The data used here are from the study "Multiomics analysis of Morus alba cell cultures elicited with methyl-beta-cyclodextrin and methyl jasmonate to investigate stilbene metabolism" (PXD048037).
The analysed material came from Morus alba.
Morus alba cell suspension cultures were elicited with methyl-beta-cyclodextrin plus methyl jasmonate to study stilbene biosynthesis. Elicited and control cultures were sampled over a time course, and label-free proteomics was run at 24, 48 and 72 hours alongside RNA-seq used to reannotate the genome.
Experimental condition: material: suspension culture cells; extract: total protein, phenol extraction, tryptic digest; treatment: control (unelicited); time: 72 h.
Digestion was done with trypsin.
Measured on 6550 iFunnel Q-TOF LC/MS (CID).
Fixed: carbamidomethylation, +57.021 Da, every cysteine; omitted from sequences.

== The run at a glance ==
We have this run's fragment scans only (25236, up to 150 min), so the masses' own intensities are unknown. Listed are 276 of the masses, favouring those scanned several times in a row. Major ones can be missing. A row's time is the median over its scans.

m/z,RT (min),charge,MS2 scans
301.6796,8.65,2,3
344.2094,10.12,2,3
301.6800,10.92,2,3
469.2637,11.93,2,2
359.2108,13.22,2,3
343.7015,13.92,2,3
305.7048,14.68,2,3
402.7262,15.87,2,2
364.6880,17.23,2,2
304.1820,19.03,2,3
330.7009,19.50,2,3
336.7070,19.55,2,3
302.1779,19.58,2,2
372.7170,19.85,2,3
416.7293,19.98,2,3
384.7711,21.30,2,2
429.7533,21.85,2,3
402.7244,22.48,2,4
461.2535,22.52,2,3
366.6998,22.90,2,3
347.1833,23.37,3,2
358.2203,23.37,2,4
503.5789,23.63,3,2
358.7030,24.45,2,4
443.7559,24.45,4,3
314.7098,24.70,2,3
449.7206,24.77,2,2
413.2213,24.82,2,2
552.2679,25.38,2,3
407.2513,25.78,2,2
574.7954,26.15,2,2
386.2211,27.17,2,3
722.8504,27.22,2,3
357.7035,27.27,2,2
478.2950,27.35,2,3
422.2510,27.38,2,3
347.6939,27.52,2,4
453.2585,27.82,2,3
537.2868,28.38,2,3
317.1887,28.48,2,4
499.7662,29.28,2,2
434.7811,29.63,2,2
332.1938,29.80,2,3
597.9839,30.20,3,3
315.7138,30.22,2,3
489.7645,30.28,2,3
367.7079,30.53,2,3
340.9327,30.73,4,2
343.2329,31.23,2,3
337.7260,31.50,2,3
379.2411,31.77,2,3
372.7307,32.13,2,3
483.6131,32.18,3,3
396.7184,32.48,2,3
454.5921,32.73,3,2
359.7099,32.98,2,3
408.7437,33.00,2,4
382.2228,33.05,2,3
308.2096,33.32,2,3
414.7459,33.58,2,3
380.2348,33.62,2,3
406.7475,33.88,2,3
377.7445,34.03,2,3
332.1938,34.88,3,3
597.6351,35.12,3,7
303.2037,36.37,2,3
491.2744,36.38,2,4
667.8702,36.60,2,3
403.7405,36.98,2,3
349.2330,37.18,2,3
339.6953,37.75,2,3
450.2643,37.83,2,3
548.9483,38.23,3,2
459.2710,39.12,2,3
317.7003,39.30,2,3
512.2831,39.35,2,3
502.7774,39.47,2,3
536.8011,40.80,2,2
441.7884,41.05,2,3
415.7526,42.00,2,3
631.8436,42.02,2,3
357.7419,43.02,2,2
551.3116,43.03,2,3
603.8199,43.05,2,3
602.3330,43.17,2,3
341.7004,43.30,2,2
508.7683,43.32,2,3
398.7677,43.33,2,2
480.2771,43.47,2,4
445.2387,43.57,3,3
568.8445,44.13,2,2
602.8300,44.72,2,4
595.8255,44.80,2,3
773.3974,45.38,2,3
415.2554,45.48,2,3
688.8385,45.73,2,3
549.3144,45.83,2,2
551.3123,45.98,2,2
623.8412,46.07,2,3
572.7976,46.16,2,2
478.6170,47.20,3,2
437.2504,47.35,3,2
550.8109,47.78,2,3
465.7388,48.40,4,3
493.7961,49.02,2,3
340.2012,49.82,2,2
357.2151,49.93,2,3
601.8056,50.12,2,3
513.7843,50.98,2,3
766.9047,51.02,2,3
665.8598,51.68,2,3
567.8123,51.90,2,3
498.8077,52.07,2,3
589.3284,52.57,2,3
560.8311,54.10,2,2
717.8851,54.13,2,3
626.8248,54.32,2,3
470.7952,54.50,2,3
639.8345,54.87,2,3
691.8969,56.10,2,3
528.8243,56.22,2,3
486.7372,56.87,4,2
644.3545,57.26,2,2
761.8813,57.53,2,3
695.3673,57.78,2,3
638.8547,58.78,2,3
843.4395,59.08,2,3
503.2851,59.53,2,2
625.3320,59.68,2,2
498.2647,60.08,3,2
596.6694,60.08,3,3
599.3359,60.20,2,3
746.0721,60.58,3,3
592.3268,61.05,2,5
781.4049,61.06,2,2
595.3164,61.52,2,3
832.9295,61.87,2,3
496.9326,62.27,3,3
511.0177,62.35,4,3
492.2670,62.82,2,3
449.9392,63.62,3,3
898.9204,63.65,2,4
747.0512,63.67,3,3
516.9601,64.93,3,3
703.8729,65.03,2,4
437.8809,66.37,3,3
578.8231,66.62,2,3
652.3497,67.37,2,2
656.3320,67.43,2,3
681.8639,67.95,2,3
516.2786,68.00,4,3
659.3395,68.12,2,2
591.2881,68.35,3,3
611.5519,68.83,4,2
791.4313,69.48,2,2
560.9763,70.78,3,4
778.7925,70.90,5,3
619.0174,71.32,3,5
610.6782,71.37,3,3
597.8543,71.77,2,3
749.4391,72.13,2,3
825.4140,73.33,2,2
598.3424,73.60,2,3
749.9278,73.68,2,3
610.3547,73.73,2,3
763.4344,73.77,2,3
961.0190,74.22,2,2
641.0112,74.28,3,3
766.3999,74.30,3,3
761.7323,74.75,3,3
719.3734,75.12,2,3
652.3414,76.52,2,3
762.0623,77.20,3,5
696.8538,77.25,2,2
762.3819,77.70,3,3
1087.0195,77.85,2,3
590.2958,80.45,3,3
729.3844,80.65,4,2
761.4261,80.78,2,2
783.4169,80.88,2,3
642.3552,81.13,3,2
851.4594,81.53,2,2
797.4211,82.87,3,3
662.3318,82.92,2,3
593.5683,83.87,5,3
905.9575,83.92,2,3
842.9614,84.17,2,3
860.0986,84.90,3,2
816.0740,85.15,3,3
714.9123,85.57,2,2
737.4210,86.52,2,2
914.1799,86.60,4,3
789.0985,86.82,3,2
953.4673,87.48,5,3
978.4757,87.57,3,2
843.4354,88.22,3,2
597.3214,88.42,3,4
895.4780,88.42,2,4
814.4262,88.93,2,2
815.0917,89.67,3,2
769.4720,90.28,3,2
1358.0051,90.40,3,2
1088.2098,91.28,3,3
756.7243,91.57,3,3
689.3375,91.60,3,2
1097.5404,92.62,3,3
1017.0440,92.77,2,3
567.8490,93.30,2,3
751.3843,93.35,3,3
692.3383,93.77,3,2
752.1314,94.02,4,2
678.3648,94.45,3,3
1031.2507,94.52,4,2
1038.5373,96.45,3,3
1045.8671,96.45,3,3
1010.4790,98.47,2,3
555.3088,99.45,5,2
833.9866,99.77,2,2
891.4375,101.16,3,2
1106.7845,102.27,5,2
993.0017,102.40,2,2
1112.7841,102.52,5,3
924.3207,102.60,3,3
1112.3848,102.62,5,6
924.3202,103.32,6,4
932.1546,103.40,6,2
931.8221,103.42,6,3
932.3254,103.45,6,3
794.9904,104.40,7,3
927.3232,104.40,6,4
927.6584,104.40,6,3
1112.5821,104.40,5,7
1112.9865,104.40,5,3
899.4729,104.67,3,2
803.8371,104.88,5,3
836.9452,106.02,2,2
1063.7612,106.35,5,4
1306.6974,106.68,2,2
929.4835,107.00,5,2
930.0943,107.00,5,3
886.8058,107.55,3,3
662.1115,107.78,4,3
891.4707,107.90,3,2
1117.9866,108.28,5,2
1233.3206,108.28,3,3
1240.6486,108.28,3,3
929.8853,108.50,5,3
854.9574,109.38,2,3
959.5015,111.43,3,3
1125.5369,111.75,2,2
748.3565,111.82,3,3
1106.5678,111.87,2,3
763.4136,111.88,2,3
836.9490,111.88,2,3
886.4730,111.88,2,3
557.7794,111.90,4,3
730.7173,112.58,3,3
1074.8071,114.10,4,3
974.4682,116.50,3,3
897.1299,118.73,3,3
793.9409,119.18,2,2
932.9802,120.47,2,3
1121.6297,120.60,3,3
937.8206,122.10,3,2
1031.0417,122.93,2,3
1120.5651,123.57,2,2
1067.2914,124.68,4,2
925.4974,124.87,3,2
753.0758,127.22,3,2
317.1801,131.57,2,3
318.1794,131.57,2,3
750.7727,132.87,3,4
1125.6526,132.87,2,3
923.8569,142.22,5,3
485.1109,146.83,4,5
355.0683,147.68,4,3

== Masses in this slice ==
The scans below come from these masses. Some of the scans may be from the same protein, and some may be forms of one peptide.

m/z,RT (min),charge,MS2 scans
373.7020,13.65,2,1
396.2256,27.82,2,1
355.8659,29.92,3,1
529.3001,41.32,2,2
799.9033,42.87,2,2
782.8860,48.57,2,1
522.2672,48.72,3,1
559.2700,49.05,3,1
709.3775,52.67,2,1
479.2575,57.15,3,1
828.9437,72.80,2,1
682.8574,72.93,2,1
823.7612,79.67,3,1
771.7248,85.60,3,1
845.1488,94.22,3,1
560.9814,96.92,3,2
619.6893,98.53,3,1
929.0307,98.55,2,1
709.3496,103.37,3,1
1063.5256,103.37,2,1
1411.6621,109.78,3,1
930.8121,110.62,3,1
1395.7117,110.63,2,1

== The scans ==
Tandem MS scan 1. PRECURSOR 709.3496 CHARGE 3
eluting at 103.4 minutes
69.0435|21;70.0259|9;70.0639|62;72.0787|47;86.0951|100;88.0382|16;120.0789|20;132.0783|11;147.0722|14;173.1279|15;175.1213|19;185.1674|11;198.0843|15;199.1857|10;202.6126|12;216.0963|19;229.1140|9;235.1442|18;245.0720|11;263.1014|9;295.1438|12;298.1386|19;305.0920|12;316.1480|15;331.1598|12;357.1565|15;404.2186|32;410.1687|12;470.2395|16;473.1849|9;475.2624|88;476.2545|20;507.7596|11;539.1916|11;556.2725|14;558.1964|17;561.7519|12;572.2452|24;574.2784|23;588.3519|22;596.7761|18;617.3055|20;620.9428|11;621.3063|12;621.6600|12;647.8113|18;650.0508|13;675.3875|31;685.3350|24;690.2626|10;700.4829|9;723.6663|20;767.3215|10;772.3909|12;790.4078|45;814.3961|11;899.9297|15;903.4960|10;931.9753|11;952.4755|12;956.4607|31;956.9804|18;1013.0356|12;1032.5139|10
Call: GSAPCVLFFDELDSIATQR
How sure: 0.99
Ions assigned: y1 (175.12) | y3 (404.22) | y3++ (202.61) | y4 (475.26) | y5 (588.35) | y6 (675.39) | y7 (790.41) | y8 (903.50) | y9 (1032.51) | y10++ (574.28) | y11++ (647.81) | b3 (216.10) | b5 (473.18) | b6 (572.25) | b7 (685.34) | y7-H2O (772.39) | y9-H2O++ (507.76) | b3-H2O (198.08) | b4-H2O (295.14) | b8-H2O (814.40) | internal FD (263.10) | internal LDS-H2O (298.14) | internal LDS (316.15) | internal PCV (357.16) | internal FFD (410.17) | internal PCVL (470.24) | immonium P (70.06) | immonium V (72.08) | immonium L/I (86.10) | immonium D (88.04) | immonium F (120.08)

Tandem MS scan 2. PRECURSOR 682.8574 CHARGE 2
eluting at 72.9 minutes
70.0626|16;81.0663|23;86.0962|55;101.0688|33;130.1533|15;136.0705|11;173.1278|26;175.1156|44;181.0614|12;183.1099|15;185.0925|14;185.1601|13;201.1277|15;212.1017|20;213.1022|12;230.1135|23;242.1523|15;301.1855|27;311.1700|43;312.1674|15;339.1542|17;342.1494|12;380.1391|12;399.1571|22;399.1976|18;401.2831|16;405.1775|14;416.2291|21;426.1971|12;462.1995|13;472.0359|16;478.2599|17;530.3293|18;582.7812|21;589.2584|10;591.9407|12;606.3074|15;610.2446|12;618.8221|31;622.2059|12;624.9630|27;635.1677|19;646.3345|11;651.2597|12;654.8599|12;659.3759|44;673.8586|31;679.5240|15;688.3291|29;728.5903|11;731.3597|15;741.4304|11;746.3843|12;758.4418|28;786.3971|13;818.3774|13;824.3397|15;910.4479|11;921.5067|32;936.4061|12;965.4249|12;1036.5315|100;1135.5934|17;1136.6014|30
Call: GATVDYVEELIR
How sure: 0.99
Ions assigned: y1 (175.12) | y3 (401.28) | y4 (530.33) | y5 (659.38) | y6 (758.44) | y7 (921.51) | y8 (1036.53) | y9 (1135.59) | y10++ (618.82) | b3 (230.11) | b3-H2O (212.10) | b4-H2O (311.17) | b5-H2O (426.20) | b6-H2O (589.26) | b7-H2O (688.33) | prec-H2O++ (673.86) | immonium L/I (86.10)

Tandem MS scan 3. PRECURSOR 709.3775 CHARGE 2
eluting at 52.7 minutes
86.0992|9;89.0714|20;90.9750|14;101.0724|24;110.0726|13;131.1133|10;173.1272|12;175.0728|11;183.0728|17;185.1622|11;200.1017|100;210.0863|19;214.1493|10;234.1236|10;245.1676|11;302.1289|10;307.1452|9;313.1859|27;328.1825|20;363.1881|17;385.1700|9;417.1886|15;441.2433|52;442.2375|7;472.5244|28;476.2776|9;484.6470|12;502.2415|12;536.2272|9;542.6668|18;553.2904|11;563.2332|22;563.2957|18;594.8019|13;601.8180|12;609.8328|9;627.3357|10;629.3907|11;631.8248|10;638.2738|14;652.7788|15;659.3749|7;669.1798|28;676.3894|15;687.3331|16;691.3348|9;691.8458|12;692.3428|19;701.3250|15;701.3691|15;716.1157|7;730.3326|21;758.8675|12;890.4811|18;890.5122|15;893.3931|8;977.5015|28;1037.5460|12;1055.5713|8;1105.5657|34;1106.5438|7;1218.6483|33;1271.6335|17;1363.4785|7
Call: AQLQSDVLSLSEK
How sure: 0.99
Ions assigned: y3 (363.19) | y4 (476.28) | y5 (563.30) | y6 (676.39) | y8 (890.48) | y9 (977.50) | y10 (1105.57) | y10++ (553.29) | y11 (1218.65) | y11++ (609.83) | b2 (200.10) | b3 (313.19) | b4 (441.24) | b10 (1055.57) | b12 (1271.63) | b10-H2O (1037.55) | internal DVL (328.18) | immonium L/I (86.10)

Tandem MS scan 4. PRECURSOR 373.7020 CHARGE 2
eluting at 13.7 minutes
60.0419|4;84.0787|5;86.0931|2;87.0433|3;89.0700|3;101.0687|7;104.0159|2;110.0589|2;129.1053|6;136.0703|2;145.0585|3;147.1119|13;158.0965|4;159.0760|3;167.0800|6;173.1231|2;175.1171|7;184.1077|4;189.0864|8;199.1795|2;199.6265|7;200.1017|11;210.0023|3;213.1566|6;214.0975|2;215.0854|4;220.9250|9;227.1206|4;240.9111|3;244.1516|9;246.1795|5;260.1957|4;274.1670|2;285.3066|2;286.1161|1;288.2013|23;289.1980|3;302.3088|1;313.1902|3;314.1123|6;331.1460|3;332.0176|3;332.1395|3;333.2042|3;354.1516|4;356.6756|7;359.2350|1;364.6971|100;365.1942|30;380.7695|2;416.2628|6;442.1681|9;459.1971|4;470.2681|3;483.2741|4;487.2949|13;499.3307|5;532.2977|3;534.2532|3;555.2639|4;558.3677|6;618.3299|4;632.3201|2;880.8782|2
Call: CVAGAIR
How sure: 0.85
Alternative assignments: QMAVAAR, 0.10
Different peptides fit this precursor.
Ions assigned (first sequence): y1 (175.12) | y2 (288.20) | y3 (359.24) | y4 (416.26) | y5 (487.29) | y5++ (244.15) | b3 (331.15) | b5 (459.20) | y5-NH3 (470.27) | prec-H2O++ (364.70) | prec-NH3++ (365.19) | internal AGA (200.10) | immonium L/I (86.09)

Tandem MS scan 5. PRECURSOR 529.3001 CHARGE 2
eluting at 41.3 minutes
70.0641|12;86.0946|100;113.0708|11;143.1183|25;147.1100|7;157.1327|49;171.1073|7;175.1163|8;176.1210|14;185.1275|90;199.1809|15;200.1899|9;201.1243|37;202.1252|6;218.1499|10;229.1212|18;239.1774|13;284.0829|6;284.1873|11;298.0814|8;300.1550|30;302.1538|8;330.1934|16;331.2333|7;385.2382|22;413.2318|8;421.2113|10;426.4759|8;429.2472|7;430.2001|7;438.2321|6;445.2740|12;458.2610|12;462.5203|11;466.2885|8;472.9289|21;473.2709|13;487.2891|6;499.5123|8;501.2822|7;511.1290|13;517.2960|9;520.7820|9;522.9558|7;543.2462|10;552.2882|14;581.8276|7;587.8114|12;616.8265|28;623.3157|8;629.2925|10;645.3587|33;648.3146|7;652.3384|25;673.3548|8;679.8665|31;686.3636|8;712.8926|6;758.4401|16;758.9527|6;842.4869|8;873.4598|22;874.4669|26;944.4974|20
Call: LADIEANLAK
How sure: 0.99
Ions assigned: y1 (147.11) | y2 (218.15) | y3 (331.23) | y4 (445.27) | y6 (645.36) | y7 (758.44) | y8 (873.46) | y9 (944.50) | b2 (185.13) | b3 (300.16) | b4 (413.23) | y2-NH3 (201.12) | a2 (157.13) | prec-NH3++ (520.78) | immonium L/I (86.09) | y2-NH3 iso1 (202.13)

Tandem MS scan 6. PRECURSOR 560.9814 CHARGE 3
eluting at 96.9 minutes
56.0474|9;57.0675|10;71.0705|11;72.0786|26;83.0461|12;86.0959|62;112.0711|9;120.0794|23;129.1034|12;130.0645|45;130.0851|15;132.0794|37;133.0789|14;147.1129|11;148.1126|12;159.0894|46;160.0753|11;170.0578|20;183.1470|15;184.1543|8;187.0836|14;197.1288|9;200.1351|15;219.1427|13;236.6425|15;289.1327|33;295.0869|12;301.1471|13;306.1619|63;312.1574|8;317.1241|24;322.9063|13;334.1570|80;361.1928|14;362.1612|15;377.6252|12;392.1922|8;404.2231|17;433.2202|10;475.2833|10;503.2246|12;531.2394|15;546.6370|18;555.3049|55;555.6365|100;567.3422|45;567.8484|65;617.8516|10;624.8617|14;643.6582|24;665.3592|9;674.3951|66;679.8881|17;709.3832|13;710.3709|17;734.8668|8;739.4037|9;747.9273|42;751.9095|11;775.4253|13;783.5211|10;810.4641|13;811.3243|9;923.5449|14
Call: WFVDPIIGHLVWAK
How sure: 0.99
Ions assigned: y1 (147.11) | y3 (404.22) | y7 (810.46) | y8 (923.54) | y10++ (567.34) | y11++ (624.86) | y12++ (674.40) | y13++ (747.93) | b2 (334.16) | b3 (433.22) | y1-H2O (129.10) | y1-NH3 (130.09) | y13-NH3++ (739.40) | a2 (306.16) | prec-NH3+++ (555.30) | internal VDP (312.16) | immonium V (72.08) | immonium L/I (86.10) | immonium F (120.08) | immonium W (159.09) | prec-NH3+++ iso1 (555.64)

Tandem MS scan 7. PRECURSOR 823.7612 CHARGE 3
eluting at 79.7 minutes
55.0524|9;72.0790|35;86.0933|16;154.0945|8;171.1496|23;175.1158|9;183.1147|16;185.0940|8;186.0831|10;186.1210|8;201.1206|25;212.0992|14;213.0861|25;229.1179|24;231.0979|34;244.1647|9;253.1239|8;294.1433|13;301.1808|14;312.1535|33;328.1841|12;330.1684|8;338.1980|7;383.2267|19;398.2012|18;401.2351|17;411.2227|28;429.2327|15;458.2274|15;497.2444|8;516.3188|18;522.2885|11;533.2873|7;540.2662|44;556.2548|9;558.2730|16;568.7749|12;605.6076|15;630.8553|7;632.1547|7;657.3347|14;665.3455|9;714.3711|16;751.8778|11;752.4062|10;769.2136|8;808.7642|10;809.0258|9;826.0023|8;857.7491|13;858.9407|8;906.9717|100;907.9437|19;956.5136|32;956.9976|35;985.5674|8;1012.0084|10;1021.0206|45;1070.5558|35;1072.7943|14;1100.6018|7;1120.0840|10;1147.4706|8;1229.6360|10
Call: ETVVEVPNVSWEDIGGLENVKR
How sure: 0.99
Ions assigned: y1 (175.12) | y4 (516.32) | y9 (985.57) | y10 (1100.60) | y11 (1229.64) | y13++ (751.88) | y16++ (906.97) | y17++ (956.51) | y18++ (1021.02) | y19++ (1070.56) | y20++ (1120.08) | b2 (231.10) | b3 (330.17) | b4 (429.23) | b5 (558.27) | b6 (657.33) | y18-H2O++ (1012.01) | b2-H2O (213.09) | b3-H2O (312.15) | b4-H2O (411.22) | b5-H2O (540.27) | a4 (401.24) | internal TV (201.12) | internal VE (229.12) | internal VVE (328.18) | internal PNVS (398.20) | immonium V (72.08)

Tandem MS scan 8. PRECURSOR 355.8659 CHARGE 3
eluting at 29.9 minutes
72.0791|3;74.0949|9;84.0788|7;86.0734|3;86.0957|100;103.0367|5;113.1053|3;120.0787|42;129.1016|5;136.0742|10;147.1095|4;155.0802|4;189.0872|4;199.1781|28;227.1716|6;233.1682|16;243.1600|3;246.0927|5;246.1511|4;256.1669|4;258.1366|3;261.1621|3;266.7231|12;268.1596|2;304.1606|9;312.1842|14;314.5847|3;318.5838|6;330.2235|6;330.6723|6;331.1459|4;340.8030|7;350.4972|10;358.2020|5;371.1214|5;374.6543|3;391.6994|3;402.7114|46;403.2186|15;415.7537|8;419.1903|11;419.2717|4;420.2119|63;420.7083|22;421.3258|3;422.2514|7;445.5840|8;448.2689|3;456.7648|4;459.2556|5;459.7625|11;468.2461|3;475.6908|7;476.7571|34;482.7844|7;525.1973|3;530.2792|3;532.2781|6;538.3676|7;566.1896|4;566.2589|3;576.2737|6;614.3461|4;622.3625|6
Call: LLGCHGPLAK
How sure: 0.85
Ions assigned: y1 (147.11) | y5++ (243.16) | y6 (622.36) | y7++ (391.70) | y8++ (420.21) | y9++ (476.76) | b2 (227.17) | y1-H2O (129.10) | y9-NH3++ (468.25) | a2 (199.18) | immonium L/I (86.10)

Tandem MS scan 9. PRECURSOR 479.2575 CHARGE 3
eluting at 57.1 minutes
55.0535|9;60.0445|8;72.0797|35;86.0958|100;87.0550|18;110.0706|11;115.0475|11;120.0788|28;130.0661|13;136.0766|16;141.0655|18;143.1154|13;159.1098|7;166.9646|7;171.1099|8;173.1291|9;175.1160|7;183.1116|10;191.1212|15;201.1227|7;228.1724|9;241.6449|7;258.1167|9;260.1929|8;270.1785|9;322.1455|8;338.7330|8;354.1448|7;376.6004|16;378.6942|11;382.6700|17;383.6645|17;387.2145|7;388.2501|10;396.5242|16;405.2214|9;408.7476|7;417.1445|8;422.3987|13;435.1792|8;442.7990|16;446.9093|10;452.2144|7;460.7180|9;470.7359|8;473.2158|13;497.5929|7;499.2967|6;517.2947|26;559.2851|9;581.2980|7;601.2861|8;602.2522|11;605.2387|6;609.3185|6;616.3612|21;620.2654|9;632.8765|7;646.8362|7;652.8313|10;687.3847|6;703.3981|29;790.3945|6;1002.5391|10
Call: GGAFTGEISVEQLK
How sure: 0.90
Ions assigned: y2 (260.19) | y3 (388.25) | y4 (517.29) | y5 (616.36) | y6 (703.40) | y7++ (408.75) | y9 (1002.54) | b2 (115.05) | b7 (620.27) | y4-H2O (499.30) | y12-NH3++ (652.83) | b6-H2O (473.22) | b7-H2O (602.25) | a2 (87.06) | internal IS-CO (173.13) | internal IS-H2O (183.11) | internal IS (201.12) | immonium S (60.04) | immonium V (72.08) | immonium L/I (86.10) | immonium F (120.08)

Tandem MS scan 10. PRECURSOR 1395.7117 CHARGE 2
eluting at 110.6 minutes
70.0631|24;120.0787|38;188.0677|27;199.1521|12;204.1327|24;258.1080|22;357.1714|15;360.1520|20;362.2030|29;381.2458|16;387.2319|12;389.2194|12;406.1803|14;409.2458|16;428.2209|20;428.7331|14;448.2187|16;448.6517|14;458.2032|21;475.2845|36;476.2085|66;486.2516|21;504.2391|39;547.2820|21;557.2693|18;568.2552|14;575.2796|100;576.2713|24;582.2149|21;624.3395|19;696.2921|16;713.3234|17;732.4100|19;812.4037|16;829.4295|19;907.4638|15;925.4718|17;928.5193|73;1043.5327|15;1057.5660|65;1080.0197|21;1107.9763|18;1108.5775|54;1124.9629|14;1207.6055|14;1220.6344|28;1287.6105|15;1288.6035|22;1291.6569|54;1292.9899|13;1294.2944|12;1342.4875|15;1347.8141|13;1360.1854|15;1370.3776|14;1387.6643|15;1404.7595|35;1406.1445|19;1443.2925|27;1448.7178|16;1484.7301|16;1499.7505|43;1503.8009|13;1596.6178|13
Call: AFADAVPSWDNIVIAYEPVWAIGTGK
How sure: 0.99
Ions assigned: y2 (204.13) | y4 (362.20) | y5 (475.28) | y7 (732.41) | y9 (928.52) | y10 (1057.57) | y11 (1220.63) | y12 (1291.66) | y13 (1404.76) | y14 (1503.80) | y20++ (1108.58) | y25++ (1360.19) | b5 (476.21) | b6 (575.28) | b12 (1287.61) | b14 (1499.75) | b5-H2O (458.20) | b6-H2O (557.27) | a5 (448.22) | a6 (547.28) | internal ADA (258.11) | internal PSWDNI (713.32) | immonium P (70.06) | immonium F (120.08) | b12 iso1 (1288.60)

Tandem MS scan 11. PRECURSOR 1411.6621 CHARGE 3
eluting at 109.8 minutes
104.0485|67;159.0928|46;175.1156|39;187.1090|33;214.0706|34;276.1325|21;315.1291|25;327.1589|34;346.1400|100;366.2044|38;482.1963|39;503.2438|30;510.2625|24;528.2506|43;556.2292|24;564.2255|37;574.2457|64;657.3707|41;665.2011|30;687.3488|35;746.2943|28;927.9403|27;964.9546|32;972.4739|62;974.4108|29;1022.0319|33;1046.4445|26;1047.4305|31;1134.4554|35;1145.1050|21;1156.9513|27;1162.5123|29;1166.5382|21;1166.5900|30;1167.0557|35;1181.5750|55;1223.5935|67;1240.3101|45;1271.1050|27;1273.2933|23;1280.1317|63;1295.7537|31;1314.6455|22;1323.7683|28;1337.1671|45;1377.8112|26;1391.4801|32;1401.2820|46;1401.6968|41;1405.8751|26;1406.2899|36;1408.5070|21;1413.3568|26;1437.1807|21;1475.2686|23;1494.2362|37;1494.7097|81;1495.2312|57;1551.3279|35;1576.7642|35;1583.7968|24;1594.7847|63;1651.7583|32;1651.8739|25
Call: MDVIDLEDDSIDAEILNSMAVTNEHFQTALGTSNPSALR
How sure: 0.90
Ions assigned: y1 (175.12) | y6 (657.37) | y18++ (972.47) | y19++ (1022.03) | y22++ (1166.59) | y23++ (1223.59) | y24++ (1280.13) | y28++ (1494.24) | b3 (346.14) | b5 (574.25) | b6 (687.35) | b9 (1046.44) | y24-H2O++ (1271.11)

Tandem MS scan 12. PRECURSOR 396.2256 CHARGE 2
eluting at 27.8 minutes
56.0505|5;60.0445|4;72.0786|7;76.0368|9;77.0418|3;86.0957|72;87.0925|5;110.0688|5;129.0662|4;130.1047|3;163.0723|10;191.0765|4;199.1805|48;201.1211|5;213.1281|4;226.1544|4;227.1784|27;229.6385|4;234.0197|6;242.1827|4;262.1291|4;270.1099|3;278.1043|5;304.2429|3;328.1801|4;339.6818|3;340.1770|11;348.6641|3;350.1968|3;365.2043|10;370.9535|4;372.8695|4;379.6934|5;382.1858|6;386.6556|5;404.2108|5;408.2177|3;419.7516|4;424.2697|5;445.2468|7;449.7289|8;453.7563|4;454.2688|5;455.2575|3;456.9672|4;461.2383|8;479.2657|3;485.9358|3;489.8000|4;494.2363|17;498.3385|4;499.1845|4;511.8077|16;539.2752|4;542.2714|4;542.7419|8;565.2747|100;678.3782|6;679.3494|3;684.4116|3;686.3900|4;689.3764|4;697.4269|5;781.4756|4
Call: LLASMTR
How sure: 0.75
Ions assigned: y4 (494.24) | y5 (565.27) | y6++ (339.68) | b2 (227.18) | a2 (199.18) | immonium S (60.04) | immonium L/I (86.10)

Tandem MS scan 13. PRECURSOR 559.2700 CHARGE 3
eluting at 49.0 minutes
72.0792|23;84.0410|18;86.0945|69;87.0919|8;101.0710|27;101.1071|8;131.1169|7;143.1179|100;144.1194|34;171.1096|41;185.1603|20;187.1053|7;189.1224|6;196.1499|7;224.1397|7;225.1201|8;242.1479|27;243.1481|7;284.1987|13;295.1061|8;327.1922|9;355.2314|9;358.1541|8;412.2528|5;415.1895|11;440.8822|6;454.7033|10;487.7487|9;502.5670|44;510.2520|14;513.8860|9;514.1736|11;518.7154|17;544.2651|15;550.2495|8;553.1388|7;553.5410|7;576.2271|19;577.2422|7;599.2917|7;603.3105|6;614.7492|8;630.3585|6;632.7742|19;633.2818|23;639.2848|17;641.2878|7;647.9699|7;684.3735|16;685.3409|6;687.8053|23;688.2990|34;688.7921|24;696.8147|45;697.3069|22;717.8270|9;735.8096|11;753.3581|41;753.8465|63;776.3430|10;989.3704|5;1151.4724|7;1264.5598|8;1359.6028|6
Call: AVIQLDEMHEAYEK
How sure: 0.99
Ions assigned: y4 (510.25) | y5 (639.28) | y6 (776.34) | y8++ (518.72) | y9 (1151.47) | y9++ (576.23) | y10 (1264.56) | y10++ (632.77) | y11++ (696.81) | y12++ (753.36) | y12+++ (502.57) | b2 (171.11) | b3 (284.20) | b4 (412.25) | y11-H2O++ (687.81) | y11-NH3++ (688.30) | a2 (143.12) | internal IQ (242.15) | internal IQL (355.23) | immonium V (72.08) | immonium L/I (86.09) | immonium Q (101.07) | immonium K (101.11) | y10++ iso1 (633.28)

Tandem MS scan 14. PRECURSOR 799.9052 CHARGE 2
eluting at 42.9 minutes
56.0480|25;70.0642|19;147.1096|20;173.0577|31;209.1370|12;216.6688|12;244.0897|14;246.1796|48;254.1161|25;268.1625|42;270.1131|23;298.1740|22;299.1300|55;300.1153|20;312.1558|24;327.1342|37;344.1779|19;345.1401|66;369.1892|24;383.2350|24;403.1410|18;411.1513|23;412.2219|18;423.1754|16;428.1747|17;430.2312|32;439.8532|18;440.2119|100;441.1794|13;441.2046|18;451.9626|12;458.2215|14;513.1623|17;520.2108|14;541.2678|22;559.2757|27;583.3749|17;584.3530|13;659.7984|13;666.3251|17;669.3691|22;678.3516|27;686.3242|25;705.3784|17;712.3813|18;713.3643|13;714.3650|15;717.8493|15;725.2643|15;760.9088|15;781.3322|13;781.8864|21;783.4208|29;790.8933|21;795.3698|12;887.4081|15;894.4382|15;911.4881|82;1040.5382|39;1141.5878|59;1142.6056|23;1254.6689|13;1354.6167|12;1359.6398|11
Call: GDATLTEGAAESLHVK
How sure: 0.75
Ions assigned: y2 (246.18) | y3 (383.24) | y7 (783.42) | y9 (911.49) | y10 (1040.54) | y11 (1141.59) | y12 (1254.67) | y13++ (678.35) | b2 (173.06) | b3 (244.09) | b4 (345.14) | b5 (458.22) | b6 (559.28) | b10 (887.41) | y13-H2O++ (669.37) | y14-NH3++ (705.38) | b4-H2O (327.13) | b5-H2O (440.21) | b6-H2O (541.27) | b15-H2O++ (717.85) | prec-H2O++ (790.89) | internal LTE (344.18)

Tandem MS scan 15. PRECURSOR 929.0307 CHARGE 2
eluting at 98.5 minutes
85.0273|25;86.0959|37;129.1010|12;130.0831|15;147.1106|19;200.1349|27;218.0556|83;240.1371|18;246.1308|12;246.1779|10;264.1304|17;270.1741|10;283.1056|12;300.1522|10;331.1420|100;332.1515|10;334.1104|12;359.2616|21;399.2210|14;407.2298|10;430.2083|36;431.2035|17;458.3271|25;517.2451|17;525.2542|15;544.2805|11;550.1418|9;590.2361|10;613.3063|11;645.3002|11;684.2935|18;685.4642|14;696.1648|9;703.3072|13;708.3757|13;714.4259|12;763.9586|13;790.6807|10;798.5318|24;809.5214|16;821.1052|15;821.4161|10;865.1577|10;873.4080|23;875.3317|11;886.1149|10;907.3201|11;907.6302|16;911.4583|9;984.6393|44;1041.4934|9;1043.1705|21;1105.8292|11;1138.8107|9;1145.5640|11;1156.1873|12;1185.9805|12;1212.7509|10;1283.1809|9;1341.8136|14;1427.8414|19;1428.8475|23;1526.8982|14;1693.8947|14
Call: GCIVSQDLSVLNLVIVK
How sure: 0.99
Ions assigned: y1 (147.11) | y2 (246.18) | y3 (359.26) | y4 (458.33) | y6 (685.46) | y7 (798.53) | y9 (984.64) | y11 (1212.75) | y13 (1427.84) | y13++ (714.43) | y14 (1526.90) | y14++ (763.96) | b2 (218.06) | b3 (331.14) | b4 (430.21) | b5 (517.25) | b6 (645.30) | b8 (873.41) | y1-H2O (129.10) | y1-NH3 (130.08) | b10-H2O (1041.49) | b16-NH3 (1693.89) | immonium L/I (86.10) | y13 iso1 (1428.85)

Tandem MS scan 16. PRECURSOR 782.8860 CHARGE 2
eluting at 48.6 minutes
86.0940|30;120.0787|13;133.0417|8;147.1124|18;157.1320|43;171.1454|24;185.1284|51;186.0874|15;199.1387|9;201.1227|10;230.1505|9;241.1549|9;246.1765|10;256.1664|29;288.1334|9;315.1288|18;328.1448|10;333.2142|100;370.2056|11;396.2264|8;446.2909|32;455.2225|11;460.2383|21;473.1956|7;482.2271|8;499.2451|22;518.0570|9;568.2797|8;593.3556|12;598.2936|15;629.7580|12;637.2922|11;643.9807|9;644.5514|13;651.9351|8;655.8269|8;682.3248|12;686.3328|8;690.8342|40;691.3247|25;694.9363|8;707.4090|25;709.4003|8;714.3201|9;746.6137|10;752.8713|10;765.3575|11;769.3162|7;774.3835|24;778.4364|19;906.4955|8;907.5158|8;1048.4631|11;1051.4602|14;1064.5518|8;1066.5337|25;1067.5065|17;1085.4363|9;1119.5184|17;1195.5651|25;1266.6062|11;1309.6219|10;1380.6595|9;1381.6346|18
Call: AIANECQANFISVK
How sure: 0.90
Ions assigned: y1 (147.11) | y2 (246.18) | y3 (333.21) | y4 (446.29) | y5 (593.36) | y6 (707.41) | y7 (778.44) | y8 (906.50) | y9 (1066.53) | y10 (1195.57) | y10++ (598.29) | y11 (1309.62) | y12 (1380.66) | y12++ (690.83) | b2 (185.13) | b3 (256.17) | b4 (370.21) | b5 (499.25) | y12-NH3++ (682.32) | b5-NH3 (482.23) | b7-H2O (769.32) | a2 (157.13) | prec-NH3++ (774.38) | internal AN (186.09) | internal IS (201.12) | internal ANE (315.13) | immonium L/I (86.09) | immonium F (120.08) | immonium C(cam) (133.04)

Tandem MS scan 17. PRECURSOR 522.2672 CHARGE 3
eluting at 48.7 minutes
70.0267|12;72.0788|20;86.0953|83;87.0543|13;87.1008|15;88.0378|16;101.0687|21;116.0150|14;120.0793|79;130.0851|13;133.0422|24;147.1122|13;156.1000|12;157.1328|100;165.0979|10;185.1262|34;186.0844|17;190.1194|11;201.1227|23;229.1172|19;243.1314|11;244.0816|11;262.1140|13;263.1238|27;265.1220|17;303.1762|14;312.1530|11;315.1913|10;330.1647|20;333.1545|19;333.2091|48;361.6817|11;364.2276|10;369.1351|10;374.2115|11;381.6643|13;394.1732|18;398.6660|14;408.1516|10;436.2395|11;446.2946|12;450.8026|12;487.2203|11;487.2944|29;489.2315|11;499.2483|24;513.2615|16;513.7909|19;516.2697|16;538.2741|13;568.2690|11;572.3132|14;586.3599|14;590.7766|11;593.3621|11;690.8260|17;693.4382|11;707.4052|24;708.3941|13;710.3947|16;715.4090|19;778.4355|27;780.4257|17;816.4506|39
Same neutral mass as scan 16, at another charge and at about the same time. The peaks in common include scan 16's b5, y1, y3, y4, y5, y6, y7 and y12++.
Call: AIANECQANFISVK
How sure: 0.99
Ions assigned: y1 (147.11) | y3 (333.21) | y4 (446.29) | y5 (593.36) | y6 (707.41) | y7 (778.44) | y12++ (690.83) | b2 (185.13) | b5 (499.25) | y1-NH3 (130.09) | a2 (157.13) | internal AN (186.08) | internal IS (201.12) | internal ANF (333.15) | immonium V (72.08) | immonium L/I (86.10) | immonium N (87.05) | immonium F (120.08) | immonium C(cam) (133.04)
Likely interfering peptide: DITEVIAAGR, charge 2, m/z 522.79; its peaks: b2 (229.12) | y3 (303.18) | b3 (330.16) | y4 (374.21) | y5 (487.29) | y6 (586.36) | y7 (715.41) | y8 (816.45)

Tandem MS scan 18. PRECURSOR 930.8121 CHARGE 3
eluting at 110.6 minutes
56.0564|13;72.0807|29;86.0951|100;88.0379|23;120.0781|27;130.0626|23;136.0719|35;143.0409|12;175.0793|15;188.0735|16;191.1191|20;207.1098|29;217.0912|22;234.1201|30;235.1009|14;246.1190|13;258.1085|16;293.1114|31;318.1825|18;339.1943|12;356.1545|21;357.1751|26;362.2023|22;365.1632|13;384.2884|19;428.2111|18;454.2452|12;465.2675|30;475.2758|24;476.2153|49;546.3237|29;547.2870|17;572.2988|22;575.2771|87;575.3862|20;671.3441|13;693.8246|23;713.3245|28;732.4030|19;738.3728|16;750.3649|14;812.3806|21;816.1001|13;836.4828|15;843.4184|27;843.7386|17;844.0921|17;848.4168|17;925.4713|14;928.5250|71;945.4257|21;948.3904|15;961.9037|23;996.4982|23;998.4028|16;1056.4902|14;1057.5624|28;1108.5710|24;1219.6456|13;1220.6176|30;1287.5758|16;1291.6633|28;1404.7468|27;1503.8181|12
Same neutral mass as scan 10, at another charge and at about the same time. Recurring here: that scan's y7, y9, y10, y11, y12, y13, y14 and y20++.
Call: AFADAVPSWDNIVIAYEPVWAIGTGK
How sure: 0.90
Ions assigned: y4 (362.20) | y6 (546.32) | y7 (732.40) | y9 (928.53) | y10 (1057.56) | y11 (1220.62) | y12 (1291.66) | y13 (1404.75) | y14 (1503.82) | y20++ (1108.57) | b5 (476.22) | b6 (575.28) | a2 (191.12) | a6 (547.29) | internal ADA (258.11) | internal YE (293.11) | internal ADAV (357.18) | internal PVWA (454.25) | internal PSWDNI (713.32) | immonium V (72.08) | immonium L/I (86.10) | immonium D (88.04) | immonium F (120.08)

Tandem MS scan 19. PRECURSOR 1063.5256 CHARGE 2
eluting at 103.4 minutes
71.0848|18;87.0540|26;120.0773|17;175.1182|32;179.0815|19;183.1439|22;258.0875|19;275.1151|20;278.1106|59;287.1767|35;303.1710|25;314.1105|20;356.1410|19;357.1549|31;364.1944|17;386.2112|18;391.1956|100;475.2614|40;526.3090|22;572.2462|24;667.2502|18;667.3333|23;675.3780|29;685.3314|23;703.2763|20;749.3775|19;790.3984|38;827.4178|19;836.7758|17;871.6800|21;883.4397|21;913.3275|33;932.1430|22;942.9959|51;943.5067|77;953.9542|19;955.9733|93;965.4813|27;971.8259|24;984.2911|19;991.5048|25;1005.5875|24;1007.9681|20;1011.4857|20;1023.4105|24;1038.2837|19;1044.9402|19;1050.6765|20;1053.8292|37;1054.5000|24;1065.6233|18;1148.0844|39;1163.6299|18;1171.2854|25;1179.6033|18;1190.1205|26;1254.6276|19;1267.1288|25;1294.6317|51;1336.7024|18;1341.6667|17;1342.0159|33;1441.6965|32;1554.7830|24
Same neutral mass as scan 1, at another charge and at about the same time. The peaks in common include scan 1's b6, b7, y1, y4, y6 and y7.
Call: GSAPCVLFFDELDSIATQR
How sure: 0.90
Ions assigned: y1 (175.12) | y4 (475.26) | y6 (675.38) | y7 (790.40) | y11 (1294.63) | y12 (1441.70) | y13 (1554.78) | y14++ (827.42) | y16++ (955.97) | y17++ (991.50) | b6 (572.25) | b7 (685.33) | y3-H2O (386.21) | b7-H2O (667.33) | prec-H2O++ (1054.50)

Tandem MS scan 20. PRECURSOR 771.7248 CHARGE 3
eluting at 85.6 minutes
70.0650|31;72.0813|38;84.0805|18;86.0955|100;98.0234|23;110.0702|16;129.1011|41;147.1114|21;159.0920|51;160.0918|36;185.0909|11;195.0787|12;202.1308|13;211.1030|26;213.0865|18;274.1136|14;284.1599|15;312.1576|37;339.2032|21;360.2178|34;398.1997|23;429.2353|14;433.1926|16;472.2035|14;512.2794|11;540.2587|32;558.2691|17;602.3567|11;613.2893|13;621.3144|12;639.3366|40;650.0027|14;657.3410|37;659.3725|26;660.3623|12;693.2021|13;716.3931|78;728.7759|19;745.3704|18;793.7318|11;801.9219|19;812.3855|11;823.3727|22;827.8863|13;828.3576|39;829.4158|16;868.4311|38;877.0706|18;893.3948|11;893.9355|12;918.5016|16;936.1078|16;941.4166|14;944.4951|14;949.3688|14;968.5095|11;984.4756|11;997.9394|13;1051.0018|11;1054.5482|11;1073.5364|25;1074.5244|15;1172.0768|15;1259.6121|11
Against scan 7, this peptide measures about 156.11 Da lighter. Shared peaks include that scan's b4, b5 and b6. Shifted by that mass: that scan's y4 to 360.22 (y3 here), y10 to 944.50 (y9 here), y11 to 1073.54 (y10 here).
Call: ETVVEVPNVSWEDIGGLENVK
How sure: 0.99
Ions assigned: y1 (147.11) | y3 (360.22) | y5 (602.36) | y6 (659.37) | y7 (716.39) | y9 (944.50) | y10 (1073.54) | y11 (1259.61) | b4 (429.24) | b5 (558.27) | b6 (657.34) | b8 (868.43) | b10 (1054.55) | y1-H2O (129.10) | y11-H2O++ (621.31) | b2-H2O (213.09) | b3-H2O (312.16) | b5-H2O (540.26) | b6-H2O (639.34) | internal SW (274.11) | internal PNVS (398.20) | immonium P (70.07) | immonium V (72.08) | immonium K-NH3 (84.08) | immonium L/I (86.10) | immonium W (159.09)

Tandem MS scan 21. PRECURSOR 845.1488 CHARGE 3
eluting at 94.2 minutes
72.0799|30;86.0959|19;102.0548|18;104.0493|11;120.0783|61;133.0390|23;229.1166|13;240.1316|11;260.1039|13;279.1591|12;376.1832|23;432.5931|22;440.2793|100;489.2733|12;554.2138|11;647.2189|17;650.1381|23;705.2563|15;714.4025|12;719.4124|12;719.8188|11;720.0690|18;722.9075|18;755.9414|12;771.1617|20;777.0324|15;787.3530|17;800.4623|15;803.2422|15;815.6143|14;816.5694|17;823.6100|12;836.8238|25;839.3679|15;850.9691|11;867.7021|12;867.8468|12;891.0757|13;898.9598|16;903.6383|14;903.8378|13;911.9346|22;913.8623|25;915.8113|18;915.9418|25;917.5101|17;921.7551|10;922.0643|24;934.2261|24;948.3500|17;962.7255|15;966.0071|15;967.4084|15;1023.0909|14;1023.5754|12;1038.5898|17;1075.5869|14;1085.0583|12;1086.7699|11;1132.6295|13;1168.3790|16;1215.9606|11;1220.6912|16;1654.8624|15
Call: no peptide assigned

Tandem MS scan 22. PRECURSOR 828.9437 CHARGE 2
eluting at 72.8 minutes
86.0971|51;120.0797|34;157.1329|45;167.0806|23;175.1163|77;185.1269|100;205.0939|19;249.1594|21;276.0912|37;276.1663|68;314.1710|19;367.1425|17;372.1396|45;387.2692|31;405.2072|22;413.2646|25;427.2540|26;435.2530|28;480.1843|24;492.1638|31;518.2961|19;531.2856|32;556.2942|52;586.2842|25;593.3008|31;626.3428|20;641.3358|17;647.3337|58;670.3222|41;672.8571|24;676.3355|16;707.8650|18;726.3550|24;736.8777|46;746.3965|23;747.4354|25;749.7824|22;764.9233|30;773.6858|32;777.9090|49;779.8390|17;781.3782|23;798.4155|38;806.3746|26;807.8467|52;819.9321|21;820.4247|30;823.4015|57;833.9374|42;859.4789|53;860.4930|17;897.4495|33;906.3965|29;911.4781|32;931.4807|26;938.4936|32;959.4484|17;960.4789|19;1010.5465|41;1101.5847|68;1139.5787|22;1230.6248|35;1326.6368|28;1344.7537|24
Call: ALELENQIVELETR
How sure: 0.99
Ions assigned: y1 (175.12) | y2 (276.17) | y3 (405.21) | y4 (518.30) | y5 (647.33) | y6 (746.40) | y7 (859.48) | y9 (1101.58) | y10 (1230.62) | y12++ (736.88) | b2 (185.13) | b3 (314.17) | b4 (427.25) | b5 (556.29) | b8 (911.48) | b9 (1010.55) | b10 (1139.58) | b7-NH3 (781.38) | a2 (157.13) | prec-H2O++ (819.93) | prec-NH3++ (820.42) | immonium L/I (86.10)

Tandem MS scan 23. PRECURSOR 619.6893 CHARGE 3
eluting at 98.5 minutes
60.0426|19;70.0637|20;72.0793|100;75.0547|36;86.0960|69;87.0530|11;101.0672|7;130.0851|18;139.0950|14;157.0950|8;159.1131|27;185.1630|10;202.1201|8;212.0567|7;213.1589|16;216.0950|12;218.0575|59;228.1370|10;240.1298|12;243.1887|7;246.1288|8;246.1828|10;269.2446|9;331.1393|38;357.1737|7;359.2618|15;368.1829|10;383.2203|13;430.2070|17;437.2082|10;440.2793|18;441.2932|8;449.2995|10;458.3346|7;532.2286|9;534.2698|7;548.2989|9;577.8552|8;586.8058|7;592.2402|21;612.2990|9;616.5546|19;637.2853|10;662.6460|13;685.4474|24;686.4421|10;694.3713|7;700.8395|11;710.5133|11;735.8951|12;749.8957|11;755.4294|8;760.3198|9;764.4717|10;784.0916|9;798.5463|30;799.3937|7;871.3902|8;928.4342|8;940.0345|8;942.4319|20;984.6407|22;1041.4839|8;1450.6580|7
Same neutral mass as scan 15, at another charge and at about the same time. Shared peaks include scan 15's b2, b3, b4, y2, y3, y4, y7 and y9.
Call: GCIVSQDLSVLNLVIVK
How sure: 0.99
Ions assigned: y2 (246.18) | y3 (359.26) | y4 (458.33) | y6 (685.45) | y7 (798.55) | y8++ (449.30) | y9 (984.64) | b2 (218.06) | b3 (331.14) | b4 (430.21) | b7 (760.32) | y1-NH3 (130.09) | y14-NH3++ (755.43) | b9-H2O (942.43) | b10-H2O (1041.48) | internal IV-CO (185.16) | internal IV (213.16) | internal SQ (216.10) | internal QDL (357.17) | internal VLNL (440.28) | immonium S (60.04) | immonium V (72.08) | immonium L/I (86.10)

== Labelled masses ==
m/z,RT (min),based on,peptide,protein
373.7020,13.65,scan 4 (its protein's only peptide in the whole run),CVAGAIR,Aspergillus nuclease S1 (W9RK11) (rests on one peptide)
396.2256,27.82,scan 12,LLASMTR (uncertain),"Protein lap1 (W9RS06), if the peptide is right"
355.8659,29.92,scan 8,LLGCHGPLAK,60S ribosomal protein L10 (W9RLX2)
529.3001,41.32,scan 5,LADIEANLAK,Protein lap1 (W9RS06)
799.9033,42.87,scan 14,GDATLTEGAAESLHVK (uncertain),-
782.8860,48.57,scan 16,AIANECQANFISVK,Cell division cycle protein 48-like protein (W9RWY6)
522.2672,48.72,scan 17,AIANECQANFISVK,Cell division cycle protein 48-like protein (W9RWY6)
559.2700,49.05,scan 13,AVIQLDEMHEAYEK,Protein lap1 (W9RS06)
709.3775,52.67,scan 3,AQLQSDVLSLSEK,NAB domain-containing protein (W9RR86)
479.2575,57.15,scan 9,GGAFTGEISVEQLK,Triosephosphate isomerase (W9R6S4)
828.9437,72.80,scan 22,ALELENQIVELETR,NAB domain-containing protein (W9RR86)
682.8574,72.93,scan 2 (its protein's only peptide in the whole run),GATVDYVEELIR,Core domain-containing protein (W9RNX2) (rests on one peptide)
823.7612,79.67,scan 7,ETVVEVPNVSWEDIGGLENVKR,Cell division cycle protein 48-like protein (W9RWY6)
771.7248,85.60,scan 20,ETVVEVPNVSWEDIGGLENVK,Cell division cycle protein 48-like protein (W9RWY6)
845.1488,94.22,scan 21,no label,-
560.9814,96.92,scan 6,WFVDPIIGHLVWAK,"glucan endo-1,3-beta-D-glucosidase (V5XWU1)"
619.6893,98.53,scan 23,GCIVSQDLSVLNLVIVK,non-specific serine/threonine protein kinase (W9RID5)
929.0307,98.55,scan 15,GCIVSQDLSVLNLVIVK,non-specific serine/threonine protein kinase (W9RID5)
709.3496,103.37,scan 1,GSAPCVLFFDELDSIATQR,Cell division cycle protein 48-like protein (W9RWY6)
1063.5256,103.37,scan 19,GSAPCVLFFDELDSIATQR,Cell division cycle protein 48-like protein (W9RWY6)
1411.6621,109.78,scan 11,MDVIDLEDDSIDAEILNSMAVTNEHFQTALGTSNPSALR,Cell division cycle protein 48-like protein (W9RWY6)
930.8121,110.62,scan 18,AFADAVPSWDNIVIAYEPVWAIGTGK,Triosephosphate isomerase (W9R6S4)
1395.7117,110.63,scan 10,AFADAVPSWDNIVIAYEPVWAIGTGK,Triosephosphate isomerase (W9R6S4)

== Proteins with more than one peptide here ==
- Scans 1, 7, 11, 16, 17, 19 and 20: 5 peptides of Cell division cycle protein 48-like protein (L484_024355, W9RWY6, Morus notabilis). These scans cover residues 417-477, 520-533 and 558-576 of its 791 residues.
- Scans 3 and 22: 2 peptides of NAB domain-containing protein (L484_002054, W9RR86, Morus notabilis). These scans cover residues 179-192 and 296-308 of its 506 residues.
- Scans 5 and 13: 2 peptides of Protein lap1 (L484_002065, W9RS06, Morus notabilis). These scans cover residues 110-119 and 162-175 of its 518 residues. Scan 12 may belong here too.
- Scans 9, 10 and 18: 2 peptides of Triosephosphate isomerase (L484_024951, W9R6S4, Morus notabilis). These scans cover residues 140-153 and 218-243 of its 324 residues.